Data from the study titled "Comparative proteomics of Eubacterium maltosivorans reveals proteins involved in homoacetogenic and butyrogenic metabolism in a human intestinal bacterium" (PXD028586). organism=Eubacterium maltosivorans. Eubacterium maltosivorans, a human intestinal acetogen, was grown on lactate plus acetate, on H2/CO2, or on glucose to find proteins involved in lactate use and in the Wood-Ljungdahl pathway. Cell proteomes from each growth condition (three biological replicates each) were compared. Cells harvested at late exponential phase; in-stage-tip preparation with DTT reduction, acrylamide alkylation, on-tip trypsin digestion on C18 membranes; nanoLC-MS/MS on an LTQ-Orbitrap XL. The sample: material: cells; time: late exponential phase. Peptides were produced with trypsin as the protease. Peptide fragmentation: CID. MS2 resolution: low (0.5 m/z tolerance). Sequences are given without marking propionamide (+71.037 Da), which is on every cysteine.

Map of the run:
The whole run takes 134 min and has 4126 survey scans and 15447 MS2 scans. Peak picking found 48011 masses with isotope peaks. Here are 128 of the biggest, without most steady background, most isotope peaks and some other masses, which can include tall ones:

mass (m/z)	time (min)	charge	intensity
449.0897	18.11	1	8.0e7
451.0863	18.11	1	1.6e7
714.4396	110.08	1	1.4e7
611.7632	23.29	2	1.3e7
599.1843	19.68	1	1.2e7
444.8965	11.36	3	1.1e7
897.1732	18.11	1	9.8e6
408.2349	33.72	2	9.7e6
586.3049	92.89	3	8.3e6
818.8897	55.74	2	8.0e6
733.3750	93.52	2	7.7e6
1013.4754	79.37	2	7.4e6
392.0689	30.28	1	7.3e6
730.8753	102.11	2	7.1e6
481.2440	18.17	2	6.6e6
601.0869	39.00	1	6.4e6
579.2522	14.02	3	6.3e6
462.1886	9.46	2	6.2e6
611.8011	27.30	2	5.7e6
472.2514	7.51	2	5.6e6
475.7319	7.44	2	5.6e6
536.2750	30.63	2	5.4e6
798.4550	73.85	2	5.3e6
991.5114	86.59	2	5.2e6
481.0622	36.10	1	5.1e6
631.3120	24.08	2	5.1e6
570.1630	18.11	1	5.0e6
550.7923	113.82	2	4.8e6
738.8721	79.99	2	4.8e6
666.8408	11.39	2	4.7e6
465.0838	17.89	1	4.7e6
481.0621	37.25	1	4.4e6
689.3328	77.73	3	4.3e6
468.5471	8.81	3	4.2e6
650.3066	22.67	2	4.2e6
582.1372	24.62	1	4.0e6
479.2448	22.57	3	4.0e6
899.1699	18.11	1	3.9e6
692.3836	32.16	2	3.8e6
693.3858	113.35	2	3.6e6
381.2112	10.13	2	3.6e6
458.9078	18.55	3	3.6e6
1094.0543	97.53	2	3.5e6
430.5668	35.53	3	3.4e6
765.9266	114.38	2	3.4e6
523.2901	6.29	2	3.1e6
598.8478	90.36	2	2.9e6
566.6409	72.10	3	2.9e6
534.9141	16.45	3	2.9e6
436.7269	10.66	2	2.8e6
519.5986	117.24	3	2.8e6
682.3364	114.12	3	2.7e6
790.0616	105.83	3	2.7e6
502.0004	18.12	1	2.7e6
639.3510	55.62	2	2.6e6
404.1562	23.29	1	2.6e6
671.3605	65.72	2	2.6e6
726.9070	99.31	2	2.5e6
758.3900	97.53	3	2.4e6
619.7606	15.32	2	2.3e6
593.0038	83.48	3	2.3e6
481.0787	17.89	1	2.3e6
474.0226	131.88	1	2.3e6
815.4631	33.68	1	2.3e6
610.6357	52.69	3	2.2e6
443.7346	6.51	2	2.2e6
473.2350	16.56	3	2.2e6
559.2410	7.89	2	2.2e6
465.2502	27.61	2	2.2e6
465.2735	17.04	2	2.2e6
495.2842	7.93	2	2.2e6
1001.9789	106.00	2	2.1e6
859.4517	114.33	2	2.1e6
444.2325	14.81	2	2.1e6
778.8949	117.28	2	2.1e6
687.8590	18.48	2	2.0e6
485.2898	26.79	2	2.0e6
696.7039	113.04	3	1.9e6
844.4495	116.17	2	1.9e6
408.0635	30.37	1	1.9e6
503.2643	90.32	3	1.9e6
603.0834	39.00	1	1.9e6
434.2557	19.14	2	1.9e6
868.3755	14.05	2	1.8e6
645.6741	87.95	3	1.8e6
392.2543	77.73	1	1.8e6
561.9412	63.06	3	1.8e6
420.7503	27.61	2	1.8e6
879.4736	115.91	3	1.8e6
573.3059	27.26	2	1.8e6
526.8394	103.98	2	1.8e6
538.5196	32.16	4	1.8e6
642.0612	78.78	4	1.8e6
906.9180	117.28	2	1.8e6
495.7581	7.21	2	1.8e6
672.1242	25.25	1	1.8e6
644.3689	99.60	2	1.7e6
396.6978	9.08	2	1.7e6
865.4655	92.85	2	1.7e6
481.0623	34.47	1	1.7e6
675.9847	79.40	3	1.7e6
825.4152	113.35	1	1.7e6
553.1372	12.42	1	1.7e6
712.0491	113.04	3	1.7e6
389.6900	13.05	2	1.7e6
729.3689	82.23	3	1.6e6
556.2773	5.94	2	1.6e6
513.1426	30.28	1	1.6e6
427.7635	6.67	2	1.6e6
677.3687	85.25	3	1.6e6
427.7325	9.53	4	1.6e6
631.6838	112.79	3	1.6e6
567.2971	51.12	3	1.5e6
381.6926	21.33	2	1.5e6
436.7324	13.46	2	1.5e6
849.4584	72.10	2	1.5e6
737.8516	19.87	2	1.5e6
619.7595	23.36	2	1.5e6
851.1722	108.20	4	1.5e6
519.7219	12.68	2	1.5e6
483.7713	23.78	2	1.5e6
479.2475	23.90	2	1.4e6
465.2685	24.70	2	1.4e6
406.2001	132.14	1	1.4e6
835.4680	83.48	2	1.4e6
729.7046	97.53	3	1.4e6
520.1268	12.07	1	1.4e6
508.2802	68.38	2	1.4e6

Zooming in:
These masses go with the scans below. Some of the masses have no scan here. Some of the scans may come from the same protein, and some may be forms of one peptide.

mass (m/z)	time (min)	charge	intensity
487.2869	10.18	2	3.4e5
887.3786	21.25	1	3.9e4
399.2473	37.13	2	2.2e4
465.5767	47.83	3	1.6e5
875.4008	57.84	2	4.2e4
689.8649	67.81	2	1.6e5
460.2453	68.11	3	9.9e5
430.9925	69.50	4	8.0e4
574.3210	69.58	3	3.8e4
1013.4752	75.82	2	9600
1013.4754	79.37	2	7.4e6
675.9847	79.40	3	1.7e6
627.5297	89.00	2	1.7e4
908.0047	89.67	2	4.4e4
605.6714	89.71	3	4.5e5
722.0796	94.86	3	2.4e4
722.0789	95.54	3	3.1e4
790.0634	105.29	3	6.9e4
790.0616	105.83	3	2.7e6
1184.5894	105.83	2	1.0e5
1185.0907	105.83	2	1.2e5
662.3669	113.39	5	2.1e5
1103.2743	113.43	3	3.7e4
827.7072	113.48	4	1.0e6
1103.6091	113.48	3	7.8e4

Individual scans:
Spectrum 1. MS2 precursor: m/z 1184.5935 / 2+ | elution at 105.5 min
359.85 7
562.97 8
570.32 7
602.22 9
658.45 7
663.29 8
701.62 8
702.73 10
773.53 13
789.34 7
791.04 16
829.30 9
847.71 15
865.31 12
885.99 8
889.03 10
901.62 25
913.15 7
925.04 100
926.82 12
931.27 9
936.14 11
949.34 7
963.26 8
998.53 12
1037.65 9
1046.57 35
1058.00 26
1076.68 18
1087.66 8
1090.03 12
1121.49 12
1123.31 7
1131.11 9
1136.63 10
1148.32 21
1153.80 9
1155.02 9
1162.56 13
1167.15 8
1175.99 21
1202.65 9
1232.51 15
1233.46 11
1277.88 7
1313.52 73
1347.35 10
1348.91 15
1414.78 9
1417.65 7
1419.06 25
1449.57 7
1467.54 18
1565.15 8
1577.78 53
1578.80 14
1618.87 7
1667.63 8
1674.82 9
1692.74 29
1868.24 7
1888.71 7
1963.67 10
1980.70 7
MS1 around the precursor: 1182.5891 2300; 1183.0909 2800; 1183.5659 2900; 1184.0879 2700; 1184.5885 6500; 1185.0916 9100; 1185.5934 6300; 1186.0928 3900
Candidate: IYGADGVDYTPEADAEIARLTK
Estimated probability: 0.90
What each peak is: 925.04 [y17^2+]; 1313.52 [y12]; 1577.78 [y14]; 1046.57 [y20^2+]; 1692.74 [y15]; 901.62 [y8]; 1467.54 [b14]; 791.04 [b8]; 1578.80 [y14 isotope]; 998.53 [y9-18]; 936.14 [b9-18]; 1963.67 [y18]; 1037.65 [y20-18^2+ or b10-18]; 1674.82 [y15-18]; 1414.78 [y13]; 1667.63 [b16]; 1087.66 [y10]; 701.62 [y6]; 789.34 [y14^2+]; 1449.57 [b14-18]; 658.45 [b7-18]; 570.32 [y5-18]

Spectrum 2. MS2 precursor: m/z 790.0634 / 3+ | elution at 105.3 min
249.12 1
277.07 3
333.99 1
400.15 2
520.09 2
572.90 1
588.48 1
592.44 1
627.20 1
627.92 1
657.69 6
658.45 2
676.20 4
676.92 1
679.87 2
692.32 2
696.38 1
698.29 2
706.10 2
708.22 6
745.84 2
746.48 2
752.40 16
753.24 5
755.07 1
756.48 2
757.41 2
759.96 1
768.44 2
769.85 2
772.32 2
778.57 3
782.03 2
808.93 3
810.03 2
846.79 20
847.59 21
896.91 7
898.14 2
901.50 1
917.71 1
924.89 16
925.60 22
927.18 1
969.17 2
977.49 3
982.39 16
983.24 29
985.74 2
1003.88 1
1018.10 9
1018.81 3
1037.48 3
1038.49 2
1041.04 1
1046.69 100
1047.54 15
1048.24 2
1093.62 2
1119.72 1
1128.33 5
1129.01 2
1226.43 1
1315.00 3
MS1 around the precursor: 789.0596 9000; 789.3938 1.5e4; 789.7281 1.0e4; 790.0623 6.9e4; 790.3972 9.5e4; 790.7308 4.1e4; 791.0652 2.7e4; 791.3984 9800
Candidate: IYGADGVDYTPEADAEIARLTK
Estimated probability: 0.99
What each peak is: 1046.69 [y20^2+]; 846.79 [y15^2+]; 924.89 [y17^2+]; 982.39 [y18^2+]; 752.40 [y21^3+]; 1018.10 [y19^2+]; 657.69 [y12^2+]; 708.22 [y13^2+]; 1128.33 [y21^2+]; 676.20 [b7]; 277.07 [b2]; 520.09 [b5]

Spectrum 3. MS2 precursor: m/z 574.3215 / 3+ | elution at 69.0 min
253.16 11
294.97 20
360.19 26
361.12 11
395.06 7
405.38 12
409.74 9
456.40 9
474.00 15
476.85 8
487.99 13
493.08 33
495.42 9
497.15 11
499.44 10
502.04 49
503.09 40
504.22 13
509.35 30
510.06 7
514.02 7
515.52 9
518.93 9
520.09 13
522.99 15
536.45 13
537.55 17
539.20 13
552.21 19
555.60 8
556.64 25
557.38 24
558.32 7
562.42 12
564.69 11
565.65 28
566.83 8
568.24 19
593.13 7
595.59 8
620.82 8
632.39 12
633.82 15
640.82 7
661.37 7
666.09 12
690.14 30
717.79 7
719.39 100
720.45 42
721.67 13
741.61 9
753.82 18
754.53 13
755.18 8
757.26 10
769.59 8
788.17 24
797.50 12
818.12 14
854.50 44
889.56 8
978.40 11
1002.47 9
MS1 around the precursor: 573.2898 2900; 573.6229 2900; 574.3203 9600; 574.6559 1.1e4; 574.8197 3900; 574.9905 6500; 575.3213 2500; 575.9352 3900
Candidate: LTKLGFDKVPVCMAK
Estimated probability: 0.99
What each peak is: 719.39 [y6]; 502.04 [b9^2+ or b13^3+]; 720.45 [y6 isotope]; 493.08 [b9-18^2+ or b9-17^2+]; 690.14 [y12^2+]; 360.19 [y6^2+]; 568.24 [p-18^3+]; 753.82 [y13^2+]; 522.99 [y4]; 818.12 [y7]; 1002.47 [b9]; 409.74 [y7^2+]

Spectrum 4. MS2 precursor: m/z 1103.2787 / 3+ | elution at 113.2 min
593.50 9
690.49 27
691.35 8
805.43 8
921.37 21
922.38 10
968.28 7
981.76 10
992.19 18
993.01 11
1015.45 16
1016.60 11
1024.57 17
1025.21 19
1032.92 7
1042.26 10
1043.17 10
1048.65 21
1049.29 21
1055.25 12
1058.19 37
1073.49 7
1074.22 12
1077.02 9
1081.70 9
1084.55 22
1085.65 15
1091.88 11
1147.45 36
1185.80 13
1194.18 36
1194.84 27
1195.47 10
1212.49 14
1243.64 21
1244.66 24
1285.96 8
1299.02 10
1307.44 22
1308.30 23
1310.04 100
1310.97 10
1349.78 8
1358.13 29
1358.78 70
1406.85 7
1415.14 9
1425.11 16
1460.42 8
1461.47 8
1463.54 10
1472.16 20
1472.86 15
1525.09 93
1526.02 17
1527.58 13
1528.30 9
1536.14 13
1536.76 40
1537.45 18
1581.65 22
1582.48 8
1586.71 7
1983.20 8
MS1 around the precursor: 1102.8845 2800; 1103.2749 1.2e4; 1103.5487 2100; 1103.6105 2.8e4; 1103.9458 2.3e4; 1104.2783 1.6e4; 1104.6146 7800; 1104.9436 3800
Candidate: HVENITQVYKLPAVVAINRFPLDTEAELK
Estimated probability: 0.99
What each peak is: 1310.04 [b23^2+]; 1525.09 [b27^2+]; 1536.76 [y27^2+]; 1194.18 [y21^2+]; 1147.45 [b20^2+]; 1358.13 [y24^2+]; 690.49 [y6]; 1581.65 [b28^2+]; 1084.55 [b9]; 921.37 [b8]; 1048.65 [y19^2+]; 1472.16 [y26^2+]; 992.19 [y18^2+]; 1015.45 [y9]; 1425.11 [b25^2+]; 1085.65 [b9 isotope]; 1212.49 [b10]; 1016.60 [y9 isotope]; 922.38 [b8 isotope]; 981.76 [y26^3+]; 593.50 [b5]; 1415.14 [y25^2+]; 805.43 [y7]; 691.35 [y6 isotope]; 1460.42 [b26^2+]; 1983.20 [y18]; 1073.49 [b19^2+]

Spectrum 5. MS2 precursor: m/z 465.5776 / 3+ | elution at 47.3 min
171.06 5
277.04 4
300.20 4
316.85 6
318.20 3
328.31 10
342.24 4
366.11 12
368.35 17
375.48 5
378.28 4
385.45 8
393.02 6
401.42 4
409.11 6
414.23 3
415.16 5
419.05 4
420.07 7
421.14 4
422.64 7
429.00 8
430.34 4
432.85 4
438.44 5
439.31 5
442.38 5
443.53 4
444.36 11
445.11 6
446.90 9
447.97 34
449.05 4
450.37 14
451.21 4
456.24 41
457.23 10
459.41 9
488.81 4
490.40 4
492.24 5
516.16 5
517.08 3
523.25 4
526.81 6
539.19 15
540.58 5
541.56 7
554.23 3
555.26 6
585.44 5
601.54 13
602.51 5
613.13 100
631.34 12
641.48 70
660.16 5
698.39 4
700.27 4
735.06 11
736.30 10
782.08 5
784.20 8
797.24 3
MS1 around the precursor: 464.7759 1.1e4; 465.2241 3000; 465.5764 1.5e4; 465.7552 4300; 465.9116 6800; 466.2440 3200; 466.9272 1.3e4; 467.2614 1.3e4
Candidate: LGFDKVPVCM(ox)AK
Estimated probability: 0.99
What each peak is: 613.13 [y10^2+]; 641.48 [y11^2+]; 368.35 [y6^2+]; 539.19 [y4]; 429.00 [b8^2+]; 171.06 [b2]; 300.20 [b3-18]; 318.20 [b3]

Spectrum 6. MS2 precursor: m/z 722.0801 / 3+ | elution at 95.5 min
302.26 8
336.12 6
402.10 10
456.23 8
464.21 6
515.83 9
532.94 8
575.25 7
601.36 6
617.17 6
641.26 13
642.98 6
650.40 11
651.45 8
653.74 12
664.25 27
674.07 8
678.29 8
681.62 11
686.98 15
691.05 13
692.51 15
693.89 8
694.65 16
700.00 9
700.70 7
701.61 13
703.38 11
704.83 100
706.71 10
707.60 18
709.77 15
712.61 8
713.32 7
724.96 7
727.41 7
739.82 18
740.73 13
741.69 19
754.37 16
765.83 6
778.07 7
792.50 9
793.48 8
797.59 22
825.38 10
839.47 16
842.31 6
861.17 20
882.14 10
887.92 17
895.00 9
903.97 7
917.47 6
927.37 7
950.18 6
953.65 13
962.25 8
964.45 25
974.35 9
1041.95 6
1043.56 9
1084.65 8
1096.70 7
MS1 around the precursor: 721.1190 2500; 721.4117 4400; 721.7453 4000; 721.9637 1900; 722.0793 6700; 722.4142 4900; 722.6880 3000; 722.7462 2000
Candidate: HVENITQVYKLPAVVAINR
Estimated probability: 0.90
What each peak is: 664.25 [b18^3+]; 964.45 [y17^2+]; 839.47 [y8]; 402.10 [y3]; 882.14 [b16^2+]; 1084.65 [b9]; 456.23 [y4-17]; 575.25 [b5-18]; 336.12 [y6^2+]

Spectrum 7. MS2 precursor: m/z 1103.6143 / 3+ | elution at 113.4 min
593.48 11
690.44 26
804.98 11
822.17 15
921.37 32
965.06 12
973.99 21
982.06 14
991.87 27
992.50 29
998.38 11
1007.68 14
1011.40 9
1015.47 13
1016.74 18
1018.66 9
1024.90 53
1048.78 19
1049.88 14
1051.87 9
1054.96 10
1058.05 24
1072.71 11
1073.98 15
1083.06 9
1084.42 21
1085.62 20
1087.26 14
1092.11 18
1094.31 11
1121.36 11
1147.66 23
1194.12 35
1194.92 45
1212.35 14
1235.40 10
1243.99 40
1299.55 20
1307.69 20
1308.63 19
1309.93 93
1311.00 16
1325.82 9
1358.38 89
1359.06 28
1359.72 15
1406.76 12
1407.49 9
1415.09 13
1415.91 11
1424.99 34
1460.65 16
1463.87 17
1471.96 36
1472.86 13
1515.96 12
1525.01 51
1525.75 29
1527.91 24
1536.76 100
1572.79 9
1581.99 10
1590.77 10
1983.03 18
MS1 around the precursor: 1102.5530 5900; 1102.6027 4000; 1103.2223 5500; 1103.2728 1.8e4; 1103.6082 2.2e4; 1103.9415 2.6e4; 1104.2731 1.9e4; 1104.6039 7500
Candidate: HVENITQVYKLPAVVAINRFPLDTEAELK as its M+1 isotope
Estimated probability: 0.85
Next best: something else, 0.15
What each peak is: 1536.76 [y27^2+]; 1309.93 [b23^2+]; 1358.38 [y24^2+]; 1024.90 [y27^3+]; 1525.01 [b27^2+]; 1243.99 [y22^2+]; 1471.96 [y26^2+]; 1194.12 [y21^2+]; 1424.99 [b25^2+]; 921.37 [b8]; 992.50 [y18^2+]; 690.44 [y6]; 1084.42 [b9]; 973.99 [b26^3+]; 1307.69 [y23^2+ or b11-18]; 1048.78 [y19^2+]; 1983.03 [y18]; 1460.65 [b26^2+]; 822.17 [b7]; 1073.98 [b19^2+]; 1415.09 [y25^2+]; 1015.47 [y9]; 1515.96 [b27-18^2+]; 998.38 [y9-17]; 1325.82 [b11]

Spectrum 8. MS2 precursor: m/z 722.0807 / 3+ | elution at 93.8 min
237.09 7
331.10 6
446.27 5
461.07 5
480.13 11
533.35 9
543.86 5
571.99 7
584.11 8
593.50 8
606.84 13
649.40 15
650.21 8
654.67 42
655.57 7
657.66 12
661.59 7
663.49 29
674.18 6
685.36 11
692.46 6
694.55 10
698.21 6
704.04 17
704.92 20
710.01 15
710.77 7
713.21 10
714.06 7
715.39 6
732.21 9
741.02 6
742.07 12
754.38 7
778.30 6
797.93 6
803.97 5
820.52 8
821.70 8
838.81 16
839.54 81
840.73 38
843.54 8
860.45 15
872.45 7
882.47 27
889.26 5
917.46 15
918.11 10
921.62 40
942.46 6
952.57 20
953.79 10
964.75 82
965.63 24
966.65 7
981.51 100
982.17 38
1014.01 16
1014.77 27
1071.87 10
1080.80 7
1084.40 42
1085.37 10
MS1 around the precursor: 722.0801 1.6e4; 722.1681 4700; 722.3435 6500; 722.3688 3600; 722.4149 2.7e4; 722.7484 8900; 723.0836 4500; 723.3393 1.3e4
Same precursor as scan 6, but 2 min earlier. The peaks in common include scan 6's b9, b16^2+, y8 and y17^2+.
Candidate: HVENITQVYKLPAVVAINR
Estimated probability: 0.99
What each peak is: 964.75 [y17^2+]; 839.54 [y8]; 1084.40 [b9]; 921.62 [b8]; 840.73 [y8 isotope]; 663.49 [b11^2+]; 882.47 [b16^2+]; 952.57 [y9]; 1014.01 [y18^2+]; 606.84 [b10^2+]; 480.13 [b4]; 1085.37 [b9 isotope]; 237.09 [b2]; 1080.80 [y10]

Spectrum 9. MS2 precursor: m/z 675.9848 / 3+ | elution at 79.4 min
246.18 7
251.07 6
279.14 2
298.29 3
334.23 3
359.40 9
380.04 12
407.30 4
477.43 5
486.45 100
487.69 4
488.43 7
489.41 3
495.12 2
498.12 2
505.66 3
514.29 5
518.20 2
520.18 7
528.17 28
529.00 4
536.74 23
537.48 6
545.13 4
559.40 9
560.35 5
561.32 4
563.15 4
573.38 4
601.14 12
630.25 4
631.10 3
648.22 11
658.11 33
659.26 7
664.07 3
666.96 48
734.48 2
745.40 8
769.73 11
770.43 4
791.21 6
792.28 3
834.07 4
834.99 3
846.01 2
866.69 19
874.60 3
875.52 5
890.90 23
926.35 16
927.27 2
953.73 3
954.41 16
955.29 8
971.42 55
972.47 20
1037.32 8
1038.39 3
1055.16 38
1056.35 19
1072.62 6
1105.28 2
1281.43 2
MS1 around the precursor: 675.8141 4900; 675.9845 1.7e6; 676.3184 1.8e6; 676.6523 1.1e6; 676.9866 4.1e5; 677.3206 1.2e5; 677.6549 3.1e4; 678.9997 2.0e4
Relative to scan 2, this peptide measures about 342.24 Da lighter. The peaks in common include scan 2's b5. Shifted by that mass, divided by the ion's charge: scan 2's b7 to 334.23 (b3 here), y12^2+ to 486.45 (y9^2+ here), y13^2+ to 536.74 (y10^2+ here), y20^2+ to 875.52 (y17^2+ here).
Candidate: IYGADGVDYTPEADAEIAR
Estimated probability: 0.99
What each peak is: 486.45 [y9^2+]; 971.42 [y9]; 666.96 [y12-18^2+]; 528.17 [b10^2+ or y10-18^2+]; 890.90 [b17^2+]; 536.74 [y10^2+]; 972.47 [y9 isotope]; 866.69 [y17-18^2+]; 926.35 [b18^2+]; 954.41 [b9]; 648.22 [a7]; 769.73 [b15^2+]; 559.40 [y5]; 359.40 [y3]; 745.40 [y7]; 955.29 [b9 isotope]; 488.43 [y4]; 520.18 [b5]; 246.18 [y2]; 1072.62 [y10]; 875.52 [y17^2+]; 874.60 [y8]; 334.23 [b3]; 489.41 [y4 isotope]; 1281.43 [b12]

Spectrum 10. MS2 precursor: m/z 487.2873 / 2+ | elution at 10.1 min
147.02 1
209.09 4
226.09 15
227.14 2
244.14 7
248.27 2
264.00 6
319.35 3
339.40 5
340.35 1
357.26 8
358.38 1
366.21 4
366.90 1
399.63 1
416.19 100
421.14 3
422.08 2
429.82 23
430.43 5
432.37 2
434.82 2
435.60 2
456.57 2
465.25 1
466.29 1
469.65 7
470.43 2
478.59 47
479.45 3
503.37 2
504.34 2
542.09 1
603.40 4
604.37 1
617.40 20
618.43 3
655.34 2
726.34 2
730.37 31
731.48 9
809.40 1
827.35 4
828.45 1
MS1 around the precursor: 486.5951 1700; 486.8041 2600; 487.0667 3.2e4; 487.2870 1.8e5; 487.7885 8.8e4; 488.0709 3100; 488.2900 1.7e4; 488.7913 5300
Candidate: DKINAIATK
Estimated probability: 0.99
What each peak is: 478.59 [p-18^2+]; 730.37 [y7]; 429.82 [y8^2+]; 617.40 [y6]; 226.09 [b2-18]; 731.48 [y7 isotope]; 357.26 [b3]; 244.14 [b2]; 827.35 [b8]; 618.43 [y6 isotope]; 726.34 [b7]; 655.34 [b6]; 828.45 [b8 isotope]; 358.38 [b3 isotope]

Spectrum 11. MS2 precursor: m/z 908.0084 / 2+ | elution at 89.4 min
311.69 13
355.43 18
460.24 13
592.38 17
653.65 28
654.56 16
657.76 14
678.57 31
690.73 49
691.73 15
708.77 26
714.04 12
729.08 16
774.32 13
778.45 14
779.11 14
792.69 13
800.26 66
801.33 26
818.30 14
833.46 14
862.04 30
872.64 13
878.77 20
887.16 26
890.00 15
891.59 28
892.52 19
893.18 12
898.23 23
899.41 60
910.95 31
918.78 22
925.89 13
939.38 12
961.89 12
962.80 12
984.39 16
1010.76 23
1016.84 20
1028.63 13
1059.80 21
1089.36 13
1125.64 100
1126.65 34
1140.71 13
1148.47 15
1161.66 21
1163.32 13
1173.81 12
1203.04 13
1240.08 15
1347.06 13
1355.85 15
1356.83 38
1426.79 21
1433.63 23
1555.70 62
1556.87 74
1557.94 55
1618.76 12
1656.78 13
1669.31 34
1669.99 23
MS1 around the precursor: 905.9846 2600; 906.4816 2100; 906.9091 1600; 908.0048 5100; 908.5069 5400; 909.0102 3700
Candidate: VVAINRFPLDTEAELK
Estimated probability: 0.99
What each peak is: 1125.64 [b10]; 1556.87 [b14 isotope]; 800.26 [y14-18^2+ or b7]; 1555.70 [b14]; 899.41 [p-18^2+]; 690.73 [y6]; 1126.65 [b10 isotope]; 1669.31 [b15]; 678.57 [b12^2+]; 653.65 [b6]; 1010.76 [b9]; 918.78 [y8]; 1426.79 [b13]; 355.43 [a4]; 1355.85 [b12]; 691.73 [y6 isotope]; 460.24 [y4 or y8^2+]

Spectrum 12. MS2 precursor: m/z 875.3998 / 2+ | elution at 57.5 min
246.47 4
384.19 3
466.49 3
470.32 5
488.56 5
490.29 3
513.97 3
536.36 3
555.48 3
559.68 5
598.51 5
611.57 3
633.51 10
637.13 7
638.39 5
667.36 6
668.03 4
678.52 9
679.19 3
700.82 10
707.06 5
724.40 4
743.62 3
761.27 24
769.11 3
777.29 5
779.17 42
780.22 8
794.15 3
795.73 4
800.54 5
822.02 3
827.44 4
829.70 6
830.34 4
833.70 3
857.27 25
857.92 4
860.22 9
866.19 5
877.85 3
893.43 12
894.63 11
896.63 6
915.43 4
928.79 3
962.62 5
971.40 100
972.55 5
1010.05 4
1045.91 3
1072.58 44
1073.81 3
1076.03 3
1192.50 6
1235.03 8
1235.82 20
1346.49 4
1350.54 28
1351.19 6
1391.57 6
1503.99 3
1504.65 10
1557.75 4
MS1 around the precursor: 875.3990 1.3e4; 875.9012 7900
Against scan 9, the neutral mass is about 276.15 Da lighter. Shared peaks include scan 9's y9 and y10. Moved by the same mass: that scan's b9 to 678.52 (b7 here).
Candidate: GADGVDYTPEADAEIAR
Estimated probability: 0.99
What each peak is: 971.40 [y9]; 1072.58 [y10]; 779.17 [b8]; 1350.54 [y12]; 857.27 [y8-17]; 761.27 [b8-18]; 1235.82 [y11]; 1504.65 [b15]; 678.52 [b7]; 780.22 [b8 isotope]; 1391.57 [b14]; 972.55 [y9 isotope]; 470.32 [y4-18]; 1557.75 [b16-18]

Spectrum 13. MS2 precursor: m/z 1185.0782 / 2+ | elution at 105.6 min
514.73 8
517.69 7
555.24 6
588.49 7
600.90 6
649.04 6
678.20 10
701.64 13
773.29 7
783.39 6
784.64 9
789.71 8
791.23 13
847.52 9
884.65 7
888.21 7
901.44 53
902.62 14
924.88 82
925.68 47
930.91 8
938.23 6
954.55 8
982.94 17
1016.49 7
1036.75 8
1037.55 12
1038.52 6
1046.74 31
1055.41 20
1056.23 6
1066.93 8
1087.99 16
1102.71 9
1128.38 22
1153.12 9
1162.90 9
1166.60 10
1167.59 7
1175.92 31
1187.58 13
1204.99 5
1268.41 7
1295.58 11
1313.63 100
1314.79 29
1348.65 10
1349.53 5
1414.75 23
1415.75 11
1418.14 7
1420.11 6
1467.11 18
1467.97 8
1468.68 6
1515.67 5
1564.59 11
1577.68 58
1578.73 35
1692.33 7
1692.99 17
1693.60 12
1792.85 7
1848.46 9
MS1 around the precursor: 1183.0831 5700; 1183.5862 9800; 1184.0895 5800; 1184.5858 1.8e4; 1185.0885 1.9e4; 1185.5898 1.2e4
Candidate: IYGADGVDYTPEADAEIARLTK as its M+1 isotope
Estimated probability: 0.99
What each peak is: 1313.63 [y12]; 924.88 [y17^2+]; 1577.68 [y14]; 901.44 [y8]; 1578.73 [y14 isotope]; 1046.74 [y20^2+]; 1175.92 [p-18^2+]; 1314.79 [y12 isotope]; 1414.75 [y13]; 1128.38 [y21^2+]; 1055.41 [b10]; 982.94 [y18^2+]; 1692.99 [y15]; 902.62 [y8 isotope]; 701.64 [y6]; 791.23 [b8]; 1037.55 [b10-18 or y20-18^2+]; 1295.58 [y12-18]; 1415.75 [y13 isotope]; 954.55 [b9]; 789.71 [y14^2+]; 1016.49 [y9]; 773.29 [b8-18]; 884.65 [y8-17]; 588.49 [y5]; 1056.23 [b10 isotope]

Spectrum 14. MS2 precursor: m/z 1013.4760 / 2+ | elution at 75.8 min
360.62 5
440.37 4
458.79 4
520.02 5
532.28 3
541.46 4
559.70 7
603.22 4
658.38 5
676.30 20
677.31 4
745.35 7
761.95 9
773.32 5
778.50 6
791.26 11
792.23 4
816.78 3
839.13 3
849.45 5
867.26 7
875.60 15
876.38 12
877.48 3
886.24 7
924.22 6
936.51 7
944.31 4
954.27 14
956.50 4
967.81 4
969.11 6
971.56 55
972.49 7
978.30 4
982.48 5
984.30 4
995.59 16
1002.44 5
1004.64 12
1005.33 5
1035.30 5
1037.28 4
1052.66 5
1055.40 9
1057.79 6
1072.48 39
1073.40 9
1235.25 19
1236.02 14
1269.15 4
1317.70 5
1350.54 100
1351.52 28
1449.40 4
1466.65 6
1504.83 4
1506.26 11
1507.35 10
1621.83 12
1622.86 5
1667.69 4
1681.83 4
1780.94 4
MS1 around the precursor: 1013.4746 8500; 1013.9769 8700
The same neutral mass as scan 9, at another charge, but 4 min earlier. Shared peaks include scan 9's b5, b9, y7, y9, y10 and y17^2+.
Candidate: IYGADGVDYTPEADAEIAR
Estimated probability: 0.99
What each peak is: 1350.54 [y12]; 971.56 [y9]; 1072.48 [y10]; 1351.52 [y12 isotope]; 676.30 [b7]; 1235.25 [y11]; 875.60 [y17^2+]; 954.27 [b9]; 1004.64 [p-18^2+]; 1621.83 [y15]; 791.26 [b8]; 1055.40 [b10]; 1073.40 [y10 isotope]; 745.35 [y7]; 972.49 [y9 isotope]; 936.51 [b9-18]; 520.02 [b5]; 658.38 [b7-18]; 1622.86 [y15 isotope]; 773.32 [b8-18]; 677.31 [b7 isotope]; 1037.28 [b10-18]; 1667.69 [b16]; 1780.94 [b17]; 792.23 [b8 isotope]

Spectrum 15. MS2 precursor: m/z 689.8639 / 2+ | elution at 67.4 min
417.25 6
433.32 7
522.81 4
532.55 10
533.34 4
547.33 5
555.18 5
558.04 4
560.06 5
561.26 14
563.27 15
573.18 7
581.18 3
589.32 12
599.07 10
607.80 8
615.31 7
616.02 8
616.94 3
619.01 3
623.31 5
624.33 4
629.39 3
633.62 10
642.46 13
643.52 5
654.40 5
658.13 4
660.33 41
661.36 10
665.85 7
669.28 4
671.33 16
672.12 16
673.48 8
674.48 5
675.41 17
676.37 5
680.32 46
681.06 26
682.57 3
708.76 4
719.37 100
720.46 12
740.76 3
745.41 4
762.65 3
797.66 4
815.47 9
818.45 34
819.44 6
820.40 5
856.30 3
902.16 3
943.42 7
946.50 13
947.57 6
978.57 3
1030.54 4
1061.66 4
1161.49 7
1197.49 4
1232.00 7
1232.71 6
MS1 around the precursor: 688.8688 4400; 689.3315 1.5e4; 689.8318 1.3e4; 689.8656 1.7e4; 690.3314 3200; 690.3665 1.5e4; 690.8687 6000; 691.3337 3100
Compared with scan 3, this peptide measures about 342.23 Da lighter. Shared peaks include that scan's y6 and y7. Moved by the same mass: scan 3's b9 to 660.33 (b6 here).
Candidate: LGFDKVPVCMAK
Estimated probability: 0.99
What each peak is: 719.37 [y6]; 660.33 [b6]; 818.45 [y7]; 681.06 [p-18^2+]; 561.26 [b5]; 946.50 [y8]; 642.46 [b6-18]; 720.46 [y6 isotope]; 633.62 [y11^2+]; 661.36 [b6 isotope]; 1161.49 [b10]; 433.32 [b4]; 819.44 [y7 isotope]; 947.57 [y8 isotope]; 1232.71 [b11]; 643.52 [b6-18 isotope]; 1061.66 [y9]; 1030.54 [b9]

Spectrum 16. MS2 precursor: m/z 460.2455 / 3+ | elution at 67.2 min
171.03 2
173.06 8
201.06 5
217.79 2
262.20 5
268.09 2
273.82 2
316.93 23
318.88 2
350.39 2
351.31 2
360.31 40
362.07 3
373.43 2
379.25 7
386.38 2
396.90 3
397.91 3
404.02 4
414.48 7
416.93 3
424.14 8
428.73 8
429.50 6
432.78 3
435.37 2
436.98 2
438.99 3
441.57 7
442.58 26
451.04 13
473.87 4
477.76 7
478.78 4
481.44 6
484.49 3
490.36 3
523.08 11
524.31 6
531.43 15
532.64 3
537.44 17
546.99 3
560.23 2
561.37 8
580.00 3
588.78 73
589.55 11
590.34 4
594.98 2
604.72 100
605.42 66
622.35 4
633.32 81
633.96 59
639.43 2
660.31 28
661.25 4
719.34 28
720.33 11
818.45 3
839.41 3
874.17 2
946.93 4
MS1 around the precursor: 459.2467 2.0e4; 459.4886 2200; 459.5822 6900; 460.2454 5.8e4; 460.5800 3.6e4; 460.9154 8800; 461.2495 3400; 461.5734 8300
Same neutral mass as scan 15, in a different charge state and at about the same time. The peaks in common include scan 15's b5, b6, y6, y7 and y11^2+.
Candidate: LGFDKVPVCMAK
Estimated probability: 0.99
What each peak is: 604.72 [y10^2+]; 633.32 [y11^2+]; 360.31 [y6^2+]; 719.34 [y6]; 660.31 [b6]; 531.43 [y9^2+]; 720.33 [y6 isotope]; 523.08 [y4]; 428.73 [b8^2+]; 561.37 [b5]; 379.25 [b7^2+]; 661.25 [b6 isotope]; 473.87 [y8^2+]; 622.35 [y5]; 818.45 [y7]; 171.03 [b2]

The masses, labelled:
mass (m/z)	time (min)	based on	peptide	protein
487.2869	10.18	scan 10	DKINAIATK	fhs
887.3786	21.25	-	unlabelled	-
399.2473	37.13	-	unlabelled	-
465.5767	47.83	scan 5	LGFDKVPVCM(ox)AK	fhs
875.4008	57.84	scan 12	GADGVDYTPEADAEIAR	fhs
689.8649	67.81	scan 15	LGFDKVPVCMAK	fhs
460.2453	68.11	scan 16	LGFDKVPVCMAK	fhs
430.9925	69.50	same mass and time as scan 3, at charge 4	LTKLGFDKVPVCMAK	fhs
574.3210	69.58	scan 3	LTKLGFDKVPVCMAK	fhs
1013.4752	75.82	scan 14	IYGADGVDYTPEADAEIAR	fhs
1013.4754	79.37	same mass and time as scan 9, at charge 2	IYGADGVDYTPEADAEIAR	fhs
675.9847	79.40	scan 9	IYGADGVDYTPEADAEIAR	fhs
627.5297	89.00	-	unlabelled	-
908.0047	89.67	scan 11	VVAINRFPLDTEAELK	fhs
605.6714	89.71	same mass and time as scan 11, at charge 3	VVAINRFPLDTEAELK	fhs
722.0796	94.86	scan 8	HVENITQVYKLPAVVAINR	fhs
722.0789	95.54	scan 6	HVENITQVYKLPAVVAINR	fhs
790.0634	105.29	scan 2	IYGADGVDYTPEADAEIARLTK	fhs
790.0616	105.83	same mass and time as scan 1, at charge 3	IYGADGVDYTPEADAEIARLTK	fhs
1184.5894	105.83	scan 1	IYGADGVDYTPEADAEIARLTK	fhs
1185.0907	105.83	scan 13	IYGADGVDYTPEADAEIARLTK as its M+1 isotope	fhs
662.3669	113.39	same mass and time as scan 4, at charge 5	HVENITQVYKLPAVVAINRFPLDTEAELK	fhs
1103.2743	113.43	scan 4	HVENITQVYKLPAVVAINRFPLDTEAELK	fhs
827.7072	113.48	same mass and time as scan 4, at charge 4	HVENITQVYKLPAVVAINRFPLDTEAELK	fhs
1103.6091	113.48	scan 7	HVENITQVYKLPAVVAINRFPLDTEAELK as its M+1 isotope	fhs

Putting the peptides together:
- Scans 1, 2, 3, 4, 5, 6, 7, 8, 9, 10, 11, 12, 13, 14, 15 and 16: 9 peptides of Formate--tetrahydrofolate ligase (fhs, A0A4P9C900). These scans cover residues 365-393 and 449-491 of its 559 residues.